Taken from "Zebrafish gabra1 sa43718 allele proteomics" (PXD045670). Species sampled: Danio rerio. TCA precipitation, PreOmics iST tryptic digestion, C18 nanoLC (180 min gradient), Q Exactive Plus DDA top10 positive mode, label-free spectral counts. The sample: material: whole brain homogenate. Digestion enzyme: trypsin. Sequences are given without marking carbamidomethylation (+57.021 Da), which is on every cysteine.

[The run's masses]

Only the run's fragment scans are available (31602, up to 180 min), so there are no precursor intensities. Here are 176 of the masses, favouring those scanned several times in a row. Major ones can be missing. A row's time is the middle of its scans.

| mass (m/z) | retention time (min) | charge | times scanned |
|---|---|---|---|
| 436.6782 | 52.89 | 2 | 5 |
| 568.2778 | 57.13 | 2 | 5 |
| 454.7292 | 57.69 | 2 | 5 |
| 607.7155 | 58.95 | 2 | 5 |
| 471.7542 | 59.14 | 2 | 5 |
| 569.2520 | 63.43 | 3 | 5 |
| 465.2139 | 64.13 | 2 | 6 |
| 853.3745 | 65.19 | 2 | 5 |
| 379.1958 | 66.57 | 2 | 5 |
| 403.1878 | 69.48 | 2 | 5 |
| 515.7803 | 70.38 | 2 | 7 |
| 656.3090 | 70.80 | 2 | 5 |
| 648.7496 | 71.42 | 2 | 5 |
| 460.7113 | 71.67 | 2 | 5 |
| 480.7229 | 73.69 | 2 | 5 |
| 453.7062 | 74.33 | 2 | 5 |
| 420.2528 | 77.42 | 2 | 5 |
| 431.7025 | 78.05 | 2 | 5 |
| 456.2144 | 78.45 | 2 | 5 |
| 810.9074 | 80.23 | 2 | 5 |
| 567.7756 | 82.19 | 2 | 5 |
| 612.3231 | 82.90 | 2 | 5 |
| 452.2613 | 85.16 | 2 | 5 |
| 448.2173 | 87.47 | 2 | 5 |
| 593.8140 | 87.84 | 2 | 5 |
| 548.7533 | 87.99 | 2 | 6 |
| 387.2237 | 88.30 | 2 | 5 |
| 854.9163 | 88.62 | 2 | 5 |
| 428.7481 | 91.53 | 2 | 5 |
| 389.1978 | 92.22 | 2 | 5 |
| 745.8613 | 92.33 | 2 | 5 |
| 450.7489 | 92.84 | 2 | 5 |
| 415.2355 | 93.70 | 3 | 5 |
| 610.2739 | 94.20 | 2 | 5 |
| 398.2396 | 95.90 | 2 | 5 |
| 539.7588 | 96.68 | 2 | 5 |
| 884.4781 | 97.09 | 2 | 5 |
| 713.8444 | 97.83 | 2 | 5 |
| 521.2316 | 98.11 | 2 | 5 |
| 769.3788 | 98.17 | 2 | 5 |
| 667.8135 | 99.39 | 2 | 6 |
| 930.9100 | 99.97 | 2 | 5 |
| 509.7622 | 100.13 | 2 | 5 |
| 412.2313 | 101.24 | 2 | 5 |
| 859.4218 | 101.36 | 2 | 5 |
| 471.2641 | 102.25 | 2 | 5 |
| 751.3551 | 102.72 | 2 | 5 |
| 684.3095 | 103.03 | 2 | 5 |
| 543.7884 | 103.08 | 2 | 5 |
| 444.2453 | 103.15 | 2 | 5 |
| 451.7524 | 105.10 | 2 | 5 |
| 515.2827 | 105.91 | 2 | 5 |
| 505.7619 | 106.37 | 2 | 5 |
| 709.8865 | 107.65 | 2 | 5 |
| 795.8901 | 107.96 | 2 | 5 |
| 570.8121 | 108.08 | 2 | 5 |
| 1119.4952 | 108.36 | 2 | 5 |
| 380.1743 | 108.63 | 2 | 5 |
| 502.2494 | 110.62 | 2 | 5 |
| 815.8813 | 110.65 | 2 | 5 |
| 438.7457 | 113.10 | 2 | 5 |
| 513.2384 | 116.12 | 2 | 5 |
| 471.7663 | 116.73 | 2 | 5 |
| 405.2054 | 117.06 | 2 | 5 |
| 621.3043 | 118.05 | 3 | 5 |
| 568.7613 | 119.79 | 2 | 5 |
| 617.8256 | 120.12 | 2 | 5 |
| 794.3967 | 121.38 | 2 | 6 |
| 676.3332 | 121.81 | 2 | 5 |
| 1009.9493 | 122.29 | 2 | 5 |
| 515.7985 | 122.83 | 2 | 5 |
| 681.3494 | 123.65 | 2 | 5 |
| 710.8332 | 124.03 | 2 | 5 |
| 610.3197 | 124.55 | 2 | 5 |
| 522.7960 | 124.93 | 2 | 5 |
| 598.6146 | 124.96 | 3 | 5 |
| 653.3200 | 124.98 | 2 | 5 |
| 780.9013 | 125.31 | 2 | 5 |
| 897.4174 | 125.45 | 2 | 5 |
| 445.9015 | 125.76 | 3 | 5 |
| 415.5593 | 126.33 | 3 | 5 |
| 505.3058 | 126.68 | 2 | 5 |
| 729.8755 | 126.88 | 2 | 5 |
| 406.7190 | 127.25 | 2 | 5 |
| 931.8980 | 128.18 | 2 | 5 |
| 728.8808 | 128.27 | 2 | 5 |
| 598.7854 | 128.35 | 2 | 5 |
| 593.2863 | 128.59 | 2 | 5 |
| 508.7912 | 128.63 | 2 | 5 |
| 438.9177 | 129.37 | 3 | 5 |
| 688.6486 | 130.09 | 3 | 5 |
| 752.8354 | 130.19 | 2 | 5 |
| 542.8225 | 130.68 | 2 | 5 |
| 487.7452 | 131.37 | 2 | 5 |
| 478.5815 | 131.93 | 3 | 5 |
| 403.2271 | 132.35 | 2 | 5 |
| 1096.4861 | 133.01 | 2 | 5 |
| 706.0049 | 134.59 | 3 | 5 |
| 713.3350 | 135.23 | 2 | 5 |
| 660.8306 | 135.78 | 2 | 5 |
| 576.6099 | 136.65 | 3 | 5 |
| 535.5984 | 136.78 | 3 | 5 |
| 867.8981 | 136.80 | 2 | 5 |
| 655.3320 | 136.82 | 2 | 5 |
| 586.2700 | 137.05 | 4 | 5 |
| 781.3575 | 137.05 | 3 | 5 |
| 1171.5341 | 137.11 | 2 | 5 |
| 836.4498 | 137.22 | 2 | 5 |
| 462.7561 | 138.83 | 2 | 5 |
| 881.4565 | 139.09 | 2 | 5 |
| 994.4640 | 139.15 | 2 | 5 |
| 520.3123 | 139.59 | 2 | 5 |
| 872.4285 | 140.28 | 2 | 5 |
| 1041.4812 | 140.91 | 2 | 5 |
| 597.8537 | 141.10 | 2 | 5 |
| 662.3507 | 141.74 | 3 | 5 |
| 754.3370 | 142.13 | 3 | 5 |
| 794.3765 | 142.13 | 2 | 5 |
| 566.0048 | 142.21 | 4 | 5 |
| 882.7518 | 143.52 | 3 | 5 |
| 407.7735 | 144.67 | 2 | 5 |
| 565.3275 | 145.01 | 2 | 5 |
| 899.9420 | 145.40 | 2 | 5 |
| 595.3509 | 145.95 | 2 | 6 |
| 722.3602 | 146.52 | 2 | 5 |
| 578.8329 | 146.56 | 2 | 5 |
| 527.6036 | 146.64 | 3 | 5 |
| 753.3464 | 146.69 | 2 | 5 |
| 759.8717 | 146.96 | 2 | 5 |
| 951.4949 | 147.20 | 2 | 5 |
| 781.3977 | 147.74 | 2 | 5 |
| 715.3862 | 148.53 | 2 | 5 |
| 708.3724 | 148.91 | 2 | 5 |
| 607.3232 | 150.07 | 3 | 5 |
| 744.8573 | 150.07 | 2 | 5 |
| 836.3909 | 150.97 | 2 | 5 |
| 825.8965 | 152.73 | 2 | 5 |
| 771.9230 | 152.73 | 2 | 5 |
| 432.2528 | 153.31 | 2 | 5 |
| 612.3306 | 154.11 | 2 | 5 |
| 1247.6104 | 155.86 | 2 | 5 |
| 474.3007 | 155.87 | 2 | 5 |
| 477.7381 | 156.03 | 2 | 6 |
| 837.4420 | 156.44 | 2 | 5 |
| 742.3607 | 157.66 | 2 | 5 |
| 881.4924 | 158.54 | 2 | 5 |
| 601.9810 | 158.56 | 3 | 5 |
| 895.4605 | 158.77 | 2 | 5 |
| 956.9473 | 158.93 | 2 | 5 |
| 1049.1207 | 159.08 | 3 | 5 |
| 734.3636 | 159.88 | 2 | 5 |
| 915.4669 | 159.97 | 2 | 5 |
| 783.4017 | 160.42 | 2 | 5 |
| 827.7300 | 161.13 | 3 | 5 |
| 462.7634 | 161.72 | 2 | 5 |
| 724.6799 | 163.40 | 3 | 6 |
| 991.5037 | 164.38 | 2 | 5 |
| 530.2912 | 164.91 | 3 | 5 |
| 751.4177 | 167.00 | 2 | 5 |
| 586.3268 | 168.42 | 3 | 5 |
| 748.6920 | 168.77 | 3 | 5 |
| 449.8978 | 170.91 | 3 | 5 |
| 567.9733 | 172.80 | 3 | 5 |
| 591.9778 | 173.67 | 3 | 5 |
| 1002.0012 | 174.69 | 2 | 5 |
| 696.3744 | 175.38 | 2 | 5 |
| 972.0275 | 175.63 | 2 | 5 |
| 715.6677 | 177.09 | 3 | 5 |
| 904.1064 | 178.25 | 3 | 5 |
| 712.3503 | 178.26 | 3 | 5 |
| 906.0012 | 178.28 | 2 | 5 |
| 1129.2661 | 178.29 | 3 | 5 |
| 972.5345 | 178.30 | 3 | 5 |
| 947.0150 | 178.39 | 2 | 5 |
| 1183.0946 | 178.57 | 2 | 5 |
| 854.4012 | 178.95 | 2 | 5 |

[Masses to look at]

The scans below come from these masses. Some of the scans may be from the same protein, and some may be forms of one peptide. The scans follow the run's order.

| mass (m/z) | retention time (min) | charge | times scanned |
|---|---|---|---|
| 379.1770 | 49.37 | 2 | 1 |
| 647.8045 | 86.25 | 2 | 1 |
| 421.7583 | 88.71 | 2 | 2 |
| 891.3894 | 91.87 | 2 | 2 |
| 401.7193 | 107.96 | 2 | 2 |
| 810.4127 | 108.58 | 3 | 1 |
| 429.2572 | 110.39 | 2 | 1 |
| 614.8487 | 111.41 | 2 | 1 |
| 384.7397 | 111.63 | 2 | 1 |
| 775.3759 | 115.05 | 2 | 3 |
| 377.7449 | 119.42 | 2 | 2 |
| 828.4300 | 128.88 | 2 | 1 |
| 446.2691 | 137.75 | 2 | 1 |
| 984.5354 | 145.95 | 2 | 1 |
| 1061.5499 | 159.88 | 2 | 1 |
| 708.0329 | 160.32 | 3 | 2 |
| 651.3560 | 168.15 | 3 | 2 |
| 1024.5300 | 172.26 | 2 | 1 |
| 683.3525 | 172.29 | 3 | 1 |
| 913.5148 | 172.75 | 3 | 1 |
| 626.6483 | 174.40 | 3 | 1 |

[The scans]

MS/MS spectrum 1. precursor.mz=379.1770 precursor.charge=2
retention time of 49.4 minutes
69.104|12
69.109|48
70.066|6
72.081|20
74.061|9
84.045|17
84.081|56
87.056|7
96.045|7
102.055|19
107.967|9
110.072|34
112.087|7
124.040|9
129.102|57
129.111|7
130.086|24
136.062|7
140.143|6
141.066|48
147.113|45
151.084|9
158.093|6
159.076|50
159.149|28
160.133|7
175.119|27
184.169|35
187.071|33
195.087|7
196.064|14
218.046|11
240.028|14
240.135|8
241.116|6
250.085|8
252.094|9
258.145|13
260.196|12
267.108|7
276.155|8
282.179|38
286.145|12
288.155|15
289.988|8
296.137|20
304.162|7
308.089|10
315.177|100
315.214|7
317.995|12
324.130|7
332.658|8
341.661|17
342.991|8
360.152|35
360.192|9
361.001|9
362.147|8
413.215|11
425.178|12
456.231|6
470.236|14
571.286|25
Fragment ions: {"147.113": "y1 +K", "276.155": "y2 +E", "413.215": "y3 +H", "470.236": "y4 +G", "571.286": "y5 +T", "286.145": "y5++", "187.071": "b2 +GE", "129.102": "y1-H2O", "130.086": "y1-NH3", "258.145": "y2-H2O", "341.661": "y6-H2O++", "159.076": "a2", "296.137": "internal TGH", "324.130": "internal GHE", "425.178": "internal ETGH", "74.061": "imm. T", "84.045": "imm. E-H2O", "84.081": "imm. K-NH3", "102.055": "imm. E", "110.072": "imm. H"}
Suggested sequence: GETGHEK, very strong
From: Polyglutamine-binding protein 1 (pqbp1, Q6DH51)

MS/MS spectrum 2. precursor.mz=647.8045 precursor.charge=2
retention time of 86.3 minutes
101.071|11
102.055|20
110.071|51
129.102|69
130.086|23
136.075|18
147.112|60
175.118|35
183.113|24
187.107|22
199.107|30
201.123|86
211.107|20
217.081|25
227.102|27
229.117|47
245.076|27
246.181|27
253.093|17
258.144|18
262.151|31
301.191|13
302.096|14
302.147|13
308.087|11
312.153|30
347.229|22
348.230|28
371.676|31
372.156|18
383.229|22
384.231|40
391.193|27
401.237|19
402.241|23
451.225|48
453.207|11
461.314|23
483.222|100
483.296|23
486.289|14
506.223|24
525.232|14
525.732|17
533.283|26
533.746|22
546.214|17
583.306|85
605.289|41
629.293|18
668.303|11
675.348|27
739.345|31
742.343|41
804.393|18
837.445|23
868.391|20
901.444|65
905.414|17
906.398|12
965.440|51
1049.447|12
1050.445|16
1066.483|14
Fragment ions: {"147.112": "y1 +K", "246.181": "y2 +V", "668.303": "y5 +M(ox)QM(ox)", "739.345": "y6 +A", "868.391": "y7 +E", "965.440": "y8 +P", "483.222": "y8++", "1066.483": "y9 +T", "533.746": "y9++", "229.117": "b2 +EV", "129.102": "y1-H2O", "130.086": "y1-NH3", "675.348": "y6-CH4SO", "804.393": "y7-CH4SO", "901.444": "y8-CH4SO", "451.225": "y8-CH4SO++", "525.232": "y9-NH3++", "211.107": "b2-H2O", "312.153": "b3-H2O", "102.055": "a1", "201.123": "a2", "101.071": "imm. Q", "525.732": "y9-NH3++ isotope"}
Suggested sequence: EVTPEAM(ox)QM(ox)VK, very strong
From: Bifunctional phosphoribosylaminoimidazole carboxylase/phosphoribosylaminoimidazole succinocarboxamide synthetase isoform X1 (paics, A0AB32TF25)

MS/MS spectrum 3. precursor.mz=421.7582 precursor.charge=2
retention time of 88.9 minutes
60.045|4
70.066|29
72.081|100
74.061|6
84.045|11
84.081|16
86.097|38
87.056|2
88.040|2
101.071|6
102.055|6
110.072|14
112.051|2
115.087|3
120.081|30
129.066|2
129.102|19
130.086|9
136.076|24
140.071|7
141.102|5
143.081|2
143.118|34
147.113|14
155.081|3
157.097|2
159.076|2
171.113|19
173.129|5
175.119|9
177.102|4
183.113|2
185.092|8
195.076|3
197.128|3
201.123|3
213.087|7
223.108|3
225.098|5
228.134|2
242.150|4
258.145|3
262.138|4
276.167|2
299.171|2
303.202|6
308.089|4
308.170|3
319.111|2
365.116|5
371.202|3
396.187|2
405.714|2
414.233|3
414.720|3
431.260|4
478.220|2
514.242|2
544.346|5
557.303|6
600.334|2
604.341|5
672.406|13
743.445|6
Fragment ions: {"147.113": "y1 +K", "303.202": "y3 +GV", "431.260": "y4 +Q", "544.346": "y5 +L", "672.406": "y7 +GA", "743.445": "y8 +A", "171.113": "b2 +VA", "228.134": "b3 +G", "299.171": "b4 +A", "129.102": "y1-H2O", "130.086": "y1-NH3", "414.233": "y4-NH3", "143.118": "a2", "129.066": "internal AG", "157.097": "internal GV", "242.150": "internal LQ", "72.081": "imm. V", "84.045": "imm. Q-NH3", "84.081": "imm. K-NH3", "86.097": "imm. L/I", "101.071": "imm. Q"}
Suggested sequence: VAGALQGVK, very strong
From: NADH-ubiquinone oxidoreductase 75 kDa subunit, mitochondrial (ndufs1, Q5RKM2)

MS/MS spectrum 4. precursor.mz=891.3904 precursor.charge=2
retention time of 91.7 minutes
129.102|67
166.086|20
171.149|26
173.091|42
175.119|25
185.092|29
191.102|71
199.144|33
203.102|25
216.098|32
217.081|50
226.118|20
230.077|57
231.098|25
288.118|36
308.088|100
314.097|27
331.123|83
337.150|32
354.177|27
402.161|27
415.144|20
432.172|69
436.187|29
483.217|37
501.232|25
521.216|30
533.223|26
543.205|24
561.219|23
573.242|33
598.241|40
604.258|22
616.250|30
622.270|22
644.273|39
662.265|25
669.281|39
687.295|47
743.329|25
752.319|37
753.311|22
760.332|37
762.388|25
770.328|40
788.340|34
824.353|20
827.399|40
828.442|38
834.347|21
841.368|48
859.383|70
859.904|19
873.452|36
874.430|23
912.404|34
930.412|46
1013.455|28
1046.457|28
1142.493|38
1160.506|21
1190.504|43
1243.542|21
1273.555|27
Fragment ions: {"436.187": "y3 +CEK", "573.242": "y4 +H", "644.273": "y5 +A", "1046.457": "y9", "1190.504": "y11 +GS", "669.281": "y12++ +M(ox)", "199.144": "b2 +VV", "129.102": "y1-H2O", "171.149": "a2"}
Suggested sequence: VVVM(ox)M(ox)GSTSDVAHCEK, strong
From: Bifunctional phosphoribosylaminoimidazole carboxylase/phosphoribosylaminoimidazole succinocarboxamide synthetase isoform X1 (paics, A0AB32TF25)

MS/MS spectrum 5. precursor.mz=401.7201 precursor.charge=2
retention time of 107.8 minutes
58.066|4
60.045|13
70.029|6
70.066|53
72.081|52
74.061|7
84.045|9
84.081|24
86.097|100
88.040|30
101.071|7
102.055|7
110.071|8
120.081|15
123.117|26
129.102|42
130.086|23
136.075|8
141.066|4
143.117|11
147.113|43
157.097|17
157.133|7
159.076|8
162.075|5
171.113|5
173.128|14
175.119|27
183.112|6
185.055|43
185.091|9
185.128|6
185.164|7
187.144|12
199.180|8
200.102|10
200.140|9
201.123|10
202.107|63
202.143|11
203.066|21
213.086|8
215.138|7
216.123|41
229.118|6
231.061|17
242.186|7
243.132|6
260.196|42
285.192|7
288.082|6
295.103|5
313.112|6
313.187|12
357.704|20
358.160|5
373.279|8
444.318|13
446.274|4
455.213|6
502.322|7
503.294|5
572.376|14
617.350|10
Fragment ions: {"147.113": "y1 +K", "260.196": "y2 +L", "373.279": "y3 +I", "444.318": "y4 +A", "572.376": "y6 +GA", "231.061": "b2 +DD", "288.082": "b3 +G", "129.102": "y1-H2O", "130.086": "y1-NH3", "242.186": "y2-H2O", "88.040": "a1", "203.066": "a2", "200.102": "internal GAA", "313.187": "internal GAAI", "84.081": "imm. K-NH3", "86.097": "imm. L/I"}
Suggested sequence: DDGAAILK, very strong
From: NADH-ubiquinone oxidoreductase 75 kDa subunit, mitochondrial (ndufs1, Q5RKM2)

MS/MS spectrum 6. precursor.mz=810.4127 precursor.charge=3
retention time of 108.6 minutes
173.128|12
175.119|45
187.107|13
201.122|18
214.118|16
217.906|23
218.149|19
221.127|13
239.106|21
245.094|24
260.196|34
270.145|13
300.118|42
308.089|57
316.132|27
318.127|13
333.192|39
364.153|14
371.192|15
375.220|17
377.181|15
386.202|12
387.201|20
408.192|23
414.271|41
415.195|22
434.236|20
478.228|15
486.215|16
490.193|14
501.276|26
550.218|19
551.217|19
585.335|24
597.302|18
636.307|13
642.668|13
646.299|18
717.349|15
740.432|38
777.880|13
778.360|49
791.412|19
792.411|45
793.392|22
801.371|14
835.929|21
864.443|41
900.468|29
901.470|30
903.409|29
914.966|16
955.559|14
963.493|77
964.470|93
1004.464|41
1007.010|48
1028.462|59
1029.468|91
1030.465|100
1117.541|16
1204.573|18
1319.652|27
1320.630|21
Fragment ions: {"218.149": "y2 +AK", "414.271": "y4 +PV", "740.432": "y7 +PTQ", "955.559": "y9 +SK", "835.929": "y16++", "864.443": "y17++ +G", "914.966": "y18++ +T", "963.493": "y19++ +P", "1007.010": "y20++ +S", "318.127": "b3 +EST", "1030.465": "b11", "201.122": "y2-NH3", "300.118": "b3-H2O", "486.215": "b5-H2O"}
Suggested sequence: ESTVSPTGPSSEESVSKPTQPVAK, strong
From: La ribonucleoprotein 4Aa (larp4aa, E9QDP4)

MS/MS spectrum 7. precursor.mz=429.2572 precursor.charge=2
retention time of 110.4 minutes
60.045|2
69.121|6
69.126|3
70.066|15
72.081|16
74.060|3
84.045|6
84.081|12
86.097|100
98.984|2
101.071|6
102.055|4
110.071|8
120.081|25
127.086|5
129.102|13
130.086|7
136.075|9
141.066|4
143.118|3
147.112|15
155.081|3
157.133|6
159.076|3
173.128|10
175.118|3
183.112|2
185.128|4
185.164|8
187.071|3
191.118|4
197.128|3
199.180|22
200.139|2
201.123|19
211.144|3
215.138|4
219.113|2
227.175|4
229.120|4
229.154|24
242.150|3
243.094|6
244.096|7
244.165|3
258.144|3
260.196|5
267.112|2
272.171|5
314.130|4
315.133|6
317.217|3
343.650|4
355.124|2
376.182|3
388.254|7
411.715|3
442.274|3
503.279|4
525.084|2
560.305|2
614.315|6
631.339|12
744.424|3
Fragment ions: {"147.112": "y1 +K", "260.196": "y2 +L", "317.217": "y3 +G", "388.254": "y4 +A", "503.279": "y5 +D", "631.339": "y6 +Q", "744.424": "y7 +L", "227.175": "b2 +LL", "129.102": "y1-H2O", "130.086": "y1-NH3", "614.315": "y6-NH3", "199.180": "a2", "242.150": "internal AGL", "84.045": "imm. Q-NH3", "84.081": "imm. K-NH3", "86.097": "imm. L/I", "101.071": "imm. Q"}
Suggested sequence: LLQDAGLK, very strong
From: Bifunctional phosphoribosylaminoimidazole carboxylase/phosphoribosylaminoimidazole succinocarboxamide synthetase isoform X1 (paics, A0AB32TF25)

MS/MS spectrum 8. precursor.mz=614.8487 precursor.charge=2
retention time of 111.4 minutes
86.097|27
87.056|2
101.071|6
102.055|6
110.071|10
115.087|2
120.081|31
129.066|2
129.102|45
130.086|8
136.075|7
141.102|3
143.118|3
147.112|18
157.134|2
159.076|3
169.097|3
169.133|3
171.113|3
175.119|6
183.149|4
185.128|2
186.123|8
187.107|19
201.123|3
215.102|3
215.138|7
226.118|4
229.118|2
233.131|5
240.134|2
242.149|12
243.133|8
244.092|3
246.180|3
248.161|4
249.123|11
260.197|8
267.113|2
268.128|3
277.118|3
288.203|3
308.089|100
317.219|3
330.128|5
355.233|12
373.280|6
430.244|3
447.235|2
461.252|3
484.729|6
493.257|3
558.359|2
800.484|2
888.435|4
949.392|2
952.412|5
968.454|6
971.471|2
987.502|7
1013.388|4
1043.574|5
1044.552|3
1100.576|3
Fragment ions: {"147.112": "y1 +K", "246.180": "y2 +V", "317.219": "y3 +A", "558.359": "y5 +LQ", "800.484": "y7 +EL", "1043.574": "y9 +DQ", "186.123": "b2 +GK", "129.102": "y1-H2O", "130.086": "y1-NH3", "169.097": "b2-NH3", "86.097": "imm. L/I", "101.071": "imm. Q", "102.055": "imm. E"}
Suggested sequence: GKDQELLQAVK, very strong
From: Caskin-1 isoform X1 (caskin1, A0AB32TL61)

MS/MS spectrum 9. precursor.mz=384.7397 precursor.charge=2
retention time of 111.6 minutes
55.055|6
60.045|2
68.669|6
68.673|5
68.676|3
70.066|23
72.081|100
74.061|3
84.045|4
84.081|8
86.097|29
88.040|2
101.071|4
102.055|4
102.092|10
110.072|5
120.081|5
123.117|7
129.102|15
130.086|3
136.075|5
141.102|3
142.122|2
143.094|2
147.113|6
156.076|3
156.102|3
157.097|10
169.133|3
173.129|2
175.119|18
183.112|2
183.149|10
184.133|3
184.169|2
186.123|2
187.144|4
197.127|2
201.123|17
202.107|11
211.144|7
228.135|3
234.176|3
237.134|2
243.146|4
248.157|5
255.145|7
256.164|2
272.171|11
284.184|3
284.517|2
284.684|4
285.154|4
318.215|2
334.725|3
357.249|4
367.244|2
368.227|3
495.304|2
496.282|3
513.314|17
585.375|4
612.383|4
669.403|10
Fragment ions: {"175.119": "y1 +R", "272.171": "y2 +P", "513.314": "y4 +QI", "612.383": "y5 +V", "669.403": "y6 +G", "157.097": "b2 +VG", "256.164": "b3 +V", "255.145": "y2-NH3", "367.244": "y3-H2O", "368.227": "y3-NH3", "495.304": "y4-H2O", "496.282": "y4-NH3", "129.102": "a2", "183.149": "internal IP-CO", "211.144": "internal IP", "228.135": "internal VQ", "285.154": "internal GVQ", "70.066": "imm. P", "72.081": "imm. V", "84.045": "imm. Q-NH3", "86.097": "imm. L/I", "101.071": "imm. Q"}
Suggested sequence: VGVQIPR, very strong
From: NADH-ubiquinone oxidoreductase 75 kDa subunit, mitochondrial (ndufs1, Q5RKM2)

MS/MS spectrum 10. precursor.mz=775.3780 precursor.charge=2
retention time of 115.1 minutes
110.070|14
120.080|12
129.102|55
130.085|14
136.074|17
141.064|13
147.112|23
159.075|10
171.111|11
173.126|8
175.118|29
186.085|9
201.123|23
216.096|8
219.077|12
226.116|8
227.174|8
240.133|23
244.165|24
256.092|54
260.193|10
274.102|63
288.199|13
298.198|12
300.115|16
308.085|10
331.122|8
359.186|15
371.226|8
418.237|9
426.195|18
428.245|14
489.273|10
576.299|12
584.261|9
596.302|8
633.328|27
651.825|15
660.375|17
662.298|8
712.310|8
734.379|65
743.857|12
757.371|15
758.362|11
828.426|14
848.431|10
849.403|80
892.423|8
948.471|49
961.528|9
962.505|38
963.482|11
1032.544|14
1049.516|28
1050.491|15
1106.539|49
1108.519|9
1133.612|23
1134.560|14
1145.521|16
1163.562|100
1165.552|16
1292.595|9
Fragment ions: {"175.118": "y1 +R", "418.237": "y4 +GSV", "489.273": "y5 +A", "633.328": "y7 +GS", "734.379": "y8 +T", "849.403": "y9 +D", "948.471": "y10 +V", "1049.516": "y11 +T", "1106.539": "y12 +G", "1163.562": "y13 +G", "159.075": "b2 +AS", "274.102": "b3 +D", "141.064": "b2-H2O", "256.092": "b3-H2O", "426.195": "b5-H2O", "584.261": "b7-H2O", "171.111": "internal LG", "173.126": "internal TV-CO", "201.123": "internal TV", "216.096": "internal GGT"}
Suggested sequence: ASDLGGTVDTGSAGSVR, very strong
From: Caskin-1 isoform X1 (caskin1, A0AB32TL61)

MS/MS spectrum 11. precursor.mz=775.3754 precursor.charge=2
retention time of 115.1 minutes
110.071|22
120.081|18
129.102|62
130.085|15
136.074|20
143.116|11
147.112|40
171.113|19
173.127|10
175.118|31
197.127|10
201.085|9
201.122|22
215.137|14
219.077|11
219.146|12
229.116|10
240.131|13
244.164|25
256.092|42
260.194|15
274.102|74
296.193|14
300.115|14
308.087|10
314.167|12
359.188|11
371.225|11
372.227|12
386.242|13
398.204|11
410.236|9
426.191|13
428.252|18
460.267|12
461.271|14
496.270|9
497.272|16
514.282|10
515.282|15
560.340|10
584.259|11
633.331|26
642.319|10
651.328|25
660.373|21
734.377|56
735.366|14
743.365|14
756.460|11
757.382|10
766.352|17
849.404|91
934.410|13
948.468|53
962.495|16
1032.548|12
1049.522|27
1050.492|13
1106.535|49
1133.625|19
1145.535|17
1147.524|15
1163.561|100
The same precursor as scan 10 and at about the same time. The peaks in common include scan 10's y1, y7, y8, y9, y10, y11, y12 and y13.
Fragment ions: {"175.118": "y1 +R", "633.331": "y7", "734.377": "y8 +T", "849.404": "y9 +D", "948.468": "y10 +V", "1049.522": "y11 +T", "1106.535": "y12 +G", "1163.561": "y13 +G", "274.102": "b3 +ASD", "256.092": "b3-H2O", "143.116": "internal LG-CO", "171.113": "internal LG", "173.127": "internal TV-CO", "201.122": "internal TV", "229.116": "internal DL"}
Suggested sequence: ASDLGGTVDTGSAGSVR, very strong
From: Caskin-1 isoform X1 (caskin1, A0AB32TL61)

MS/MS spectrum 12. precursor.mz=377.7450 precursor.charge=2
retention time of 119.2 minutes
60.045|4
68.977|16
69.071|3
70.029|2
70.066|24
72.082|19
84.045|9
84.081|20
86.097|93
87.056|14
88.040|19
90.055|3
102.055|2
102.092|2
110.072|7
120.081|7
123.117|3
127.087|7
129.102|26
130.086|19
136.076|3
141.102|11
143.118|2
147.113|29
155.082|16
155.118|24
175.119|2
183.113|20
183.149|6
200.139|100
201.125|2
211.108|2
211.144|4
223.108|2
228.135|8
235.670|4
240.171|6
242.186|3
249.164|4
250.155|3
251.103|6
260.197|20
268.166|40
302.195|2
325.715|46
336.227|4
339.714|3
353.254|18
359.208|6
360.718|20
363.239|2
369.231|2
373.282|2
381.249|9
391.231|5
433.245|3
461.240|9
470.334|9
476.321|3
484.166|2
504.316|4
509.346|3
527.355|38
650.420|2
Fragment ions: {"147.113": "y1 +K", "260.197": "y2 +I", "373.282": "y3 +L", "470.334": "y4 +P", "235.670": "y4++", "527.355": "y5 +G", "228.135": "b2 +NI", "129.102": "y1-H2O", "130.086": "y1-NH3", "242.186": "y2-H2O", "211.108": "b2-NH3", "87.056": "a1", "200.139": "a2", "369.231": "precursor-NH3++", "127.087": "internal GP-CO", "155.082": "internal GP", "183.149": "internal PL-CO", "211.144": "internal PL", "268.166": "internal IGP", "381.249": "internal IGPL", "70.066": "imm. P", "84.081": "imm. K-NH3", "86.097": "imm. L/I"}
Suggested sequence: NIGPLIK, very strong
From: NADH-ubiquinone oxidoreductase 75 kDa subunit, mitochondrial (ndufs1, Q5RKM2)

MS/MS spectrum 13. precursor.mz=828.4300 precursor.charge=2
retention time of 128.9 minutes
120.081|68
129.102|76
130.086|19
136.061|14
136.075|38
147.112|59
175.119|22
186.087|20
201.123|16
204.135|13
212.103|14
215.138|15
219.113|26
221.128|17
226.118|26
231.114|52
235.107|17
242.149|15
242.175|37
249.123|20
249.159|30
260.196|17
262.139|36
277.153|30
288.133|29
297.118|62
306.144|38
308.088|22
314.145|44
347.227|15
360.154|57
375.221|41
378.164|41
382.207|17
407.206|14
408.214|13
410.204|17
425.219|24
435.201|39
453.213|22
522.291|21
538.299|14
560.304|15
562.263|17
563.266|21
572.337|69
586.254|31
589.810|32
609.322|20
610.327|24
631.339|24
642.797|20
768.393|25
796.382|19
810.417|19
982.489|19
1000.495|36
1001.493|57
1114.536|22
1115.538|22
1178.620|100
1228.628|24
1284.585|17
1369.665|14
Fragment ions: {"147.112": "y1 +K", "204.135": "y2 +G", "129.102": "y1-H2O", "130.086": "y1-NH3", "212.103": "b2-H2O"}
Suggested sequence: QTKAGTALHEAALCGK, weak
From: Caskin-1 isoform X1 (caskin1, A0AB32TL61), if the peptide is right

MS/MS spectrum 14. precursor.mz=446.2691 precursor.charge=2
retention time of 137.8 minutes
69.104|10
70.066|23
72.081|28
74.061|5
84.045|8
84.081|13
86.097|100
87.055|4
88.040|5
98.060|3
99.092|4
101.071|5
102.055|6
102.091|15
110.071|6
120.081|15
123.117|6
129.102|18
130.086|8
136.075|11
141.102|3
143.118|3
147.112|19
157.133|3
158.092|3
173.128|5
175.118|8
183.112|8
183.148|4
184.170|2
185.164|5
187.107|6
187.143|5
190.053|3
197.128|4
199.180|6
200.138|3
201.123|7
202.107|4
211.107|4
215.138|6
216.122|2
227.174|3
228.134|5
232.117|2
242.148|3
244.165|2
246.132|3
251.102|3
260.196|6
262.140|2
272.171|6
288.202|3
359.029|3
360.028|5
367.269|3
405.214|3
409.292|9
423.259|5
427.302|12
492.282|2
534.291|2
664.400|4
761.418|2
Fragment ions: {"147.112": "y1 +K", "260.196": "y2 +L", "423.259": "y3 +Y", "664.400": "y5 +LQ", "228.134": "b2 +LN", "129.102": "y1-H2O", "130.086": "y1-NH3", "534.291": "y4-NH3", "761.418": "y6-NH3", "211.107": "b2-NH3", "200.138": "a2", "405.214": "internal LQY", "84.045": "imm. Q-NH3", "84.081": "imm. K-NH3", "86.097": "imm. L/I", "87.055": "imm. N", "101.071": "imm. Q", "136.075": "imm. Y"}
Suggested sequence: LNLQYLK, weak
From: Palmdelphin isoform X1 (palmdb, A0A8M2B9Y0), if the peptide is right

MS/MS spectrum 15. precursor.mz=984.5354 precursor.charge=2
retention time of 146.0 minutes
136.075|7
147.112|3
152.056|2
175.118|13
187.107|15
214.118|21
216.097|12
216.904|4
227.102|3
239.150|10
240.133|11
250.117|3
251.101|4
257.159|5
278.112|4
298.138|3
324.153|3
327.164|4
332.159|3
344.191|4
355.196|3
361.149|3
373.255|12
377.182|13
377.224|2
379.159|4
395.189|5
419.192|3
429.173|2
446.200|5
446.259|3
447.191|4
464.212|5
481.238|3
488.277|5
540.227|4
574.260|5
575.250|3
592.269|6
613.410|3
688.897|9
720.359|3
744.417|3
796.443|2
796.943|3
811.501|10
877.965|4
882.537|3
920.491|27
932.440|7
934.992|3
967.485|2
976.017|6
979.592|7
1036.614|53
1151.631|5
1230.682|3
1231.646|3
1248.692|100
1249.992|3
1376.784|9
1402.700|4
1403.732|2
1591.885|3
Fragment ions: {"175.118": "y1 +R", "373.255": "y3 +VV", "488.277": "y4 +D", "811.501": "y7 +PII", "882.537": "y8 +A", "979.592": "y9 +P", "1036.614": "y10 +G", "1151.631": "y11 +D", "1248.692": "y12 +P", "1376.784": "y13 +K", "688.897": "y13++", "1591.885": "y15 +SQ", "796.443": "y15++", "877.965": "y16++ +Y", "934.992": "y17++ +N", "214.118": "b2 +VN", "377.182": "b3 +Y", "464.212": "b4 +S", "592.269": "b5 +Q", "720.359": "b6 +K", "932.440": "b8 +PD", "257.159": "y2-NH3", "1230.682": "y12-H2O", "744.417": "y14-NH3++", "446.200": "b4-H2O", "447.191": "b4-NH3", "574.260": "b5-H2O", "575.250": "b5-NH3", "976.017": "precursor-NH3++", "216.097": "internal SQ", "250.117": "internal NY-CO", "251.101": "internal YS", "278.112": "internal NY", "344.191": "internal SQK", "361.149": "internal YSQ-H2O", "379.159": "internal YSQ", "136.075": "imm. Y", "796.943": "y15++ isotope"}
Suggested sequence: VNYSQKPDGPAPIIDVVR, very strong
From: Large ribosomal subunit protein uL15 (rpl27a, Q6P2M0)

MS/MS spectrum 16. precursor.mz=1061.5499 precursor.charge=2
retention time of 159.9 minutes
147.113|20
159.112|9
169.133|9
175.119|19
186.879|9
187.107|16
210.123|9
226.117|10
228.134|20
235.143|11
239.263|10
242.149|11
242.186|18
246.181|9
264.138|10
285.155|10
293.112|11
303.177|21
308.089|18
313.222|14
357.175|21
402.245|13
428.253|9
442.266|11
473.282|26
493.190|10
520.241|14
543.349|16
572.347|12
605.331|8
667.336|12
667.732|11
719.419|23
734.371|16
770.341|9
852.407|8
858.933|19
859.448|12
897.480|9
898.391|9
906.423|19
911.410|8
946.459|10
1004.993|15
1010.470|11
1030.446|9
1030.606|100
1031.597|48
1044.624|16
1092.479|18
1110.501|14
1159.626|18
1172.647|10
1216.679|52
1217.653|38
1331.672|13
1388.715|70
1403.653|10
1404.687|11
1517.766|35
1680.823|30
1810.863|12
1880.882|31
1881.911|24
Fragment ions: {"175.119": "y1 +R", "303.177": "y3 +AG", "402.245": "y4 +V", "473.282": "y5 +A", "572.347": "y6 +V", "719.419": "y7 +F", "1030.606": "y10 +PTI", "1159.626": "y11 +E", "1216.679": "y12 +G", "1331.672": "y13 +D", "1388.715": "y14 +G", "1517.766": "y15 +E", "1680.823": "y16 +Y", "1880.882": "y18 +AE", "1004.993": "y19++ +K", "242.186": "b2 +IK", "313.222": "b3 +A", "442.266": "b4 +E", "605.331": "b5 +Y", "734.371": "b6 +E", "906.423": "b8 +GD", "1092.479": "b10 +GE", "1403.653": "b13 +PTI", "852.407": "b16-NH3++", "228.134": "internal VAG", "242.149": "internal AVA", "293.112": "internal EY", "493.190": "internal AEYE"}
Suggested sequence: IKAEYEGDGEPTIFVAVAGR, very strong
From: Bifunctional phosphoribosylaminoimidazole carboxylase/phosphoribosylaminoimidazole succinocarboxamide synthetase isoform X1 (paics, A0AB32TF25)

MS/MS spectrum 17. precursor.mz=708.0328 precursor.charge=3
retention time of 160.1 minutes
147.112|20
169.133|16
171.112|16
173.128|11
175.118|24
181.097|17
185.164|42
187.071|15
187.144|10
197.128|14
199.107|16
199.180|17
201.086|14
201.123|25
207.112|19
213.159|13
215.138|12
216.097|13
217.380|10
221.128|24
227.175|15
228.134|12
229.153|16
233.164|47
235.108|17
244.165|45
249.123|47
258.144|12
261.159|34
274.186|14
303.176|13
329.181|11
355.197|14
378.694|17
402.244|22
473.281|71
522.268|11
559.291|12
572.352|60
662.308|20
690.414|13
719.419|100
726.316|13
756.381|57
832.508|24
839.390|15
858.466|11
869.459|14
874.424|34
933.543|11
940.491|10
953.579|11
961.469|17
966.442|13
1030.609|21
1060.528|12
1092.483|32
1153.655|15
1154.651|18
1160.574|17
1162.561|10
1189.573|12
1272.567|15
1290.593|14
The same neutral mass as scan 16, in a different charge state and at about the same time. The peaks in common include that scan's b10, y1, y3, y4, y5, y6, y7 and y10.
Fragment ions: {"175.118": "y1 +R", "303.176": "y3 +AG", "402.244": "y4 +V", "473.281": "y5 +A", "572.352": "y6 +V", "719.419": "y7 +F", "832.508": "y8 +I", "933.543": "y9 +T", "1030.609": "y10 +P", "1092.483": "b10", "1290.593": "b12 +PT", "1272.567": "b12-H2O", "228.134": "internal VAG", "329.181": "internal KAE"}
Suggested sequence: IKAEYEGDGEPTIFVAVAGR, strong
From: Bifunctional phosphoribosylaminoimidazole carboxylase/phosphoribosylaminoimidazole succinocarboxamide synthetase isoform X1 (paics, A0AB32TF25)

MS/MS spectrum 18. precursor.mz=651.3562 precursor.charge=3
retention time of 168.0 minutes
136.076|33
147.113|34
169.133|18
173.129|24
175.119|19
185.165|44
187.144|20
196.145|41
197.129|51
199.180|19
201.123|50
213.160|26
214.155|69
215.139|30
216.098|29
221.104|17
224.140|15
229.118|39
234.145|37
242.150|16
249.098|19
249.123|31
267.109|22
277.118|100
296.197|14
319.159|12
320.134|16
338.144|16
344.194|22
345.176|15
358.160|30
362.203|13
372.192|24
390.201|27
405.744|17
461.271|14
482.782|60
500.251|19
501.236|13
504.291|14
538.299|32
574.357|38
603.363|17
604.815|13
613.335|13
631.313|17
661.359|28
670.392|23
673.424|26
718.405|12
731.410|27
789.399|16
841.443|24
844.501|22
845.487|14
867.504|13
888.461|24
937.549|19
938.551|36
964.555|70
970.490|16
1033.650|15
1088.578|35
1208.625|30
Fragment ions: {"147.113": "y1 +K", "234.145": "y2 +S", "362.203": "y3 +Q", "461.271": "y4 +V", "574.357": "y5 +L", "673.424": "y6 +V", "405.744": "y7++ +H", "867.504": "y8 +G", "964.555": "y9 +P", "482.782": "y9++", "1208.625": "y11 +DE", "604.815": "y11++", "661.359": "y12++ +L", "242.150": "b2 +QI", "344.194": "y3-H2O", "345.176": "y3-NH3", "538.299": "y10-H2O++", "224.140": "b2-H2O", "372.192": "b3-NH3", "500.251": "b4-H2O", "501.236": "b4-NH3", "613.335": "b5-H2O", "841.443": "b7-H2O", "970.490": "b8-H2O", "631.313": "b11-H2O++", "214.155": "a2", "185.165": "internal VL-CO", "201.123": "internal LD-CO", "213.160": "internal VL", "216.098": "internal QS", "229.118": "internal LD", "249.123": "internal FE-CO", "277.118": "internal FE", "358.160": "internal LDE", "390.201": "internal IFE", "504.291": "internal PGHVL", "603.363": "internal PGHVLV"}
Suggested sequence: QIFEILDEPGHVLVQSK, very strong
From: Bifunctional phosphoribosylaminoimidazole carboxylase/phosphoribosylaminoimidazole succinocarboxamide synthetase isoform X1 (paics, A0AB32TF25)

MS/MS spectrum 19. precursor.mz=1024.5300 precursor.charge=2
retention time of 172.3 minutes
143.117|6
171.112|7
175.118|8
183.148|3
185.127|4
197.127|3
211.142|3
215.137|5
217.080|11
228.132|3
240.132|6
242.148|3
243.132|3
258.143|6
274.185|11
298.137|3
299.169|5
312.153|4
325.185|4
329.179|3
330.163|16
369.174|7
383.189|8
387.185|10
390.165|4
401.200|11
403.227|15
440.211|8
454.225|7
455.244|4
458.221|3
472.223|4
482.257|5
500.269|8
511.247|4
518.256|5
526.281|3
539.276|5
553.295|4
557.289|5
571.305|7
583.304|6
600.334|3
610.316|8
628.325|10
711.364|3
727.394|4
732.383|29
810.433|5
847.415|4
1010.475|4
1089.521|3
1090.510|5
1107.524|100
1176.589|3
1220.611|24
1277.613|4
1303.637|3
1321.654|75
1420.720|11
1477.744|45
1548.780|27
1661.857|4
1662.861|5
Fragment ions: {"175.118": "y1 +R", "274.185": "y2 +V", "403.227": "y3 +E", "518.256": "y4 +D", "732.383": "y6 +TL", "847.415": "y7 +D", "1010.475": "y8 +Y", "1107.524": "y9 +P", "1220.611": "y10 +L", "1321.654": "y11 +T", "1420.720": "y12 +V", "1477.744": "y13 +G", "1548.780": "y14 +A", "1661.857": "y15 +L", "171.112": "b2 +AV", "258.143": "b3 +S", "387.185": "b4 +E", "500.269": "b5 +L", "571.305": "b6 +A", "628.325": "b7 +G", "727.394": "b8 +V", "1089.521": "y9-H2O", "1303.637": "y11-H2O", "240.132": "b3-H2O", "369.174": "b4-H2O", "482.257": "b5-H2O", "553.295": "b6-H2O", "610.316": "b7-H2O", "810.433": "b9-H2O", "143.117": "a2", "600.334": "a7", "183.148": "internal LP-CO", "185.127": "internal LA", "197.127": "internal TL-H2O", "211.142": "internal LP", "215.137": "internal TL", "217.080": "internal SE", "228.132": "internal AGV", "242.148": "internal LAG", "243.132": "internal EL", "312.153": "internal SEL-H2O", "329.179": "internal AGVT", "330.163": "internal SEL", "401.200": "internal SELA", "1662.861": "y15 isotope"}
Suggested sequence: AVSELAGVTLPYDTLDEVR, very strong
From: NADH-ubiquinone oxidoreductase 75 kDa subunit, mitochondrial (ndufs1, Q5RKM2)

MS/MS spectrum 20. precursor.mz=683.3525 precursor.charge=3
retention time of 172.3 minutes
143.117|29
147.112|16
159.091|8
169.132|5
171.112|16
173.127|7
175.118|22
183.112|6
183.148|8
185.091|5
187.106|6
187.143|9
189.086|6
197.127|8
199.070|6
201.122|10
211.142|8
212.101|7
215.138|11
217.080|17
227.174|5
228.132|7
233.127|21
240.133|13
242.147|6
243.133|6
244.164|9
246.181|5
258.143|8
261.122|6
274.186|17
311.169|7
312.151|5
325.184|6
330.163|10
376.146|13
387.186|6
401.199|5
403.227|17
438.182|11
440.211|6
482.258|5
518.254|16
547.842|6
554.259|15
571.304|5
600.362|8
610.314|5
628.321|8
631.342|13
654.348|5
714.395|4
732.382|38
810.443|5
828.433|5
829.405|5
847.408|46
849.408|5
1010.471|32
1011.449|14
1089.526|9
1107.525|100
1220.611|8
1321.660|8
The same neutral mass as scan 19, at another charge and at about the same time. Shared peaks include that scan's y3, y4, y6, y7, y8, y9, y10 and y11.
Fragment ions: {"175.118": "y1 +R", "274.186": "y2 +V", "403.227": "y3 +E", "518.254": "y4 +D", "631.342": "y5 +L", "732.382": "y6 +T", "847.408": "y7 +D", "1010.471": "y8 +Y", "1107.525": "y9 +P", "1220.611": "y10 +L", "1321.660": "y11 +T", "171.112": "b2 +AV", "258.143": "b3 +S", "387.186": "b4 +E", "571.304": "b6 +LA", "628.321": "b7 +G", "828.433": "b9 +VT", "829.405": "y7-H2O", "240.133": "b3-H2O", "482.258": "b5-H2O", "610.314": "b7-H2O", "143.117": "a2", "173.127": "internal VT-CO", "183.112": "internal VT-H2O", "183.148": "internal LP-CO", "187.106": "internal VS", "187.143": "internal TL-CO", "189.086": "internal SE-CO", "197.127": "internal TL-H2O", "199.070": "internal SE-H2O", "201.122": "internal VT", "211.142": "internal LP", "215.138": "internal TL", "217.080": "internal SE", "228.132": "internal AGV", "233.127": "internal PY-CO", "242.147": "internal LAG", "243.133": "internal EL", "261.122": "internal PY", "312.151": "internal SEL-H2O", "330.163": "internal SEL", "376.146": "internal PYD", "401.199": "internal SELA"}
Suggested sequence: AVSELAGVTLPYDTLDEVR, strong
From: NADH-ubiquinone oxidoreductase 75 kDa subunit, mitochondrial (ndufs1, Q5RKM2)

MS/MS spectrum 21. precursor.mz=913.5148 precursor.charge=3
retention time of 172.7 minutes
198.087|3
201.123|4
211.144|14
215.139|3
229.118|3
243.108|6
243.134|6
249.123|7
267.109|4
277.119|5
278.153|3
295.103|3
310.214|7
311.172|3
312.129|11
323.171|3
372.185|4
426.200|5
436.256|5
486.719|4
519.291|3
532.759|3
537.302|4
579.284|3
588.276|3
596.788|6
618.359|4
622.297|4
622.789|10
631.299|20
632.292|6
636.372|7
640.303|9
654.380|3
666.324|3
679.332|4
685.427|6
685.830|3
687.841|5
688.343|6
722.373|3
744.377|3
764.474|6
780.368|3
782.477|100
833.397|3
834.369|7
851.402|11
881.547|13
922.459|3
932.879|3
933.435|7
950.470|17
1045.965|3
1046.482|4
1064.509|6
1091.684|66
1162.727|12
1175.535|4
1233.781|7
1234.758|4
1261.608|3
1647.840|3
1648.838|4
Fragment ions: {"685.427": "y6", "782.477": "y7 +P", "881.547": "y8 +V", "1091.684": "y10 +PL", "1162.727": "y11 +A", "579.284": "b5", "666.324": "b6 +S", "780.368": "b7 +N", "851.402": "b8 +A", "426.200": "b8++", "950.470": "b9 +V", "1064.509": "b10 +N", "532.759": "b10++", "596.788": "b11++ +Q", "640.303": "b12++ +S", "1647.840": "b16", "764.474": "y7-H2O", "833.397": "b8-H2O", "834.369": "b8-NH3", "933.435": "b9-NH3", "1175.535": "b11-NH3", "588.276": "b11-NH3++", "1261.608": "b12-H2O", "631.299": "b12-H2O++", "687.841": "b13-H2O++", "688.343": "b13-NH3++", "744.377": "b14-H2O++", "201.123": "internal LS", "211.144": "internal PL", "215.139": "internal LT", "243.108": "internal NQ", "243.134": "internal EL", "267.109": "internal HE", "310.214": "internal PLV", "323.171": "internal PPQ", "372.185": "internal SNAV", "436.256": "internal PPQL", "537.302": "internal PPQLT", "636.372": "internal PPQLTV", "1648.838": "b16 isotope"}
Suggested sequence: QAHELSNAVNQSLLAAPLVPPQLTVK, very strong
From: NADH-ubiquinone oxidoreductase 75 kDa subunit, mitochondrial (ndufs1, Q5RKM2)

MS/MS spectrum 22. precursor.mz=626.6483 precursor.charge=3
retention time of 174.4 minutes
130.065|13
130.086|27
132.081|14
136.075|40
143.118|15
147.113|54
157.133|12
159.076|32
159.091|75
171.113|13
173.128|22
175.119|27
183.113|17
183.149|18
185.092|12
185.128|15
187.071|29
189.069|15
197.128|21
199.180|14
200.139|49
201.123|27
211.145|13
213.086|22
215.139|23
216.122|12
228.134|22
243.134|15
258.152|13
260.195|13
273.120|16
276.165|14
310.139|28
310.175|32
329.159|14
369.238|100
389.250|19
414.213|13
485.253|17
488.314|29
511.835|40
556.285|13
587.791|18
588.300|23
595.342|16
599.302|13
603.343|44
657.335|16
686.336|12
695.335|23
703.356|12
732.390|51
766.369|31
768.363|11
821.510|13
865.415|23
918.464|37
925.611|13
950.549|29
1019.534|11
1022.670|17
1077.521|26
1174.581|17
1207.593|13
Fragment ions: {"175.119": "y1 +R", "276.165": "y2 +T", "389.250": "y3 +L", "488.314": "y4 +V", "603.343": "y5 +D", "732.390": "y6 +E", "918.464": "y7 +W", "1207.593": "y10 +STT", "588.300": "y16+++", "187.071": "b2 +DA", "258.152": "y2-H2O", "159.076": "a2", "273.120": "internal SGQ", "159.091": "imm. W"}
Suggested sequence: DASGQLVSTTWEDVLTR, very strong
From: NADH-ubiquinone oxidoreductase 75 kDa subunit, mitochondrial (ndufs1, Q5RKM2)
Apparently also in the isolation window: NLWAAFPPDVAGNVDYK [z=3] - y1 147.113, b2 228.134, y2 310.175, b3 414.213, b4 485.253, b5 556.285, y6 695.335, b6 703.356, y7 766.369, y10 1077.521

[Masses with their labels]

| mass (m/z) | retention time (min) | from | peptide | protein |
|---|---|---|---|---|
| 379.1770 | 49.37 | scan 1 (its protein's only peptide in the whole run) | GETGHEK | pqbp1 (rests on one peptide) |
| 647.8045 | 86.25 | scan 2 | EVTPEAM(ox)QM(ox)VK | paics |
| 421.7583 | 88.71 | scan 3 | VAGALQGVK | ndufs1 |
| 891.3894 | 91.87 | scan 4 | VVVM(ox)M(ox)GSTSDVAHCEK | paics |
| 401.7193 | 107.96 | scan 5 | DDGAAILK | ndufs1 |
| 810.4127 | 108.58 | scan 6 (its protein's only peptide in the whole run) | ESTVSPTGPSSEESVSKPTQPVAK | larp4aa (rests on one peptide) |
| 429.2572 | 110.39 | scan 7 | LLQDAGLK | paics |
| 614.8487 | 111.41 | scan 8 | GKDQELLQAVK | caskin1 |
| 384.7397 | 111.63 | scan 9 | VGVQIPR | ndufs1 |
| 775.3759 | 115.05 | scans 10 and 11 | ASDLGGTVDTGSAGSVR | caskin1 |
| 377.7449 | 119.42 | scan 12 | NIGPLIK | ndufs1 |
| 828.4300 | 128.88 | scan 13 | QTKAGTALHEAALCGK (uncertain) | caskin1, if the peptide is right |
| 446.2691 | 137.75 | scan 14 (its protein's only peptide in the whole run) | LNLQYLK (only a guess) | palmdb, if the peptide is right (rests on one peptide) |
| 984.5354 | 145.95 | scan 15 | VNYSQKPDGPAPIIDVVR | rpl27a |
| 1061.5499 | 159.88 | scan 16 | IKAEYEGDGEPTIFVAVAGR | paics |
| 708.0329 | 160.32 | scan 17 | IKAEYEGDGEPTIFVAVAGR | paics |
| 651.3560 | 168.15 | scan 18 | QIFEILDEPGHVLVQSK | paics |
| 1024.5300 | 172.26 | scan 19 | AVSELAGVTLPYDTLDEVR | ndufs1 |
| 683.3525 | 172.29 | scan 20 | AVSELAGVTLPYDTLDEVR | ndufs1 |
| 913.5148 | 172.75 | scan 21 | QAHELSNAVNQSLLAAPLVPPQLTVK | ndufs1 |
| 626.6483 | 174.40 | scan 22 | DASGQLVSTTWEDVLTR | ndufs1 |

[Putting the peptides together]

- Scans 2, 4, 7, 16, 17 and 18: 5 peptides of Bifunctional phosphoribosylaminoimidazole carboxylase/phosphoribosylaminoimidazole succinocarboxamide synthetase isoform X1 (paics, A0AB32TF25). These scans cover residues 637-653, 684-691, 853-863, 885-900 and 929-948 of its 1042 residues.
- Scans 3, 5, 9, 12, 19, 20, 21 and 22: 7 peptides of NADH-ubiquinone oxidoreductase 75 kDa subunit, mitochondrial (ndufs1, Q5RKM2). These scans cover residues 60-66, 168-174, 313-338, 488-495, 629-647 and 671-696 of its 731 residues.
- Scans 8, 10 and 11: 2 peptides of Caskin-1 isoform X1 (caskin1, A0AB32TL61). These scans cover residues 2-12 and 1060-1076 of its 1562 residues. Scan 13 may belong here too.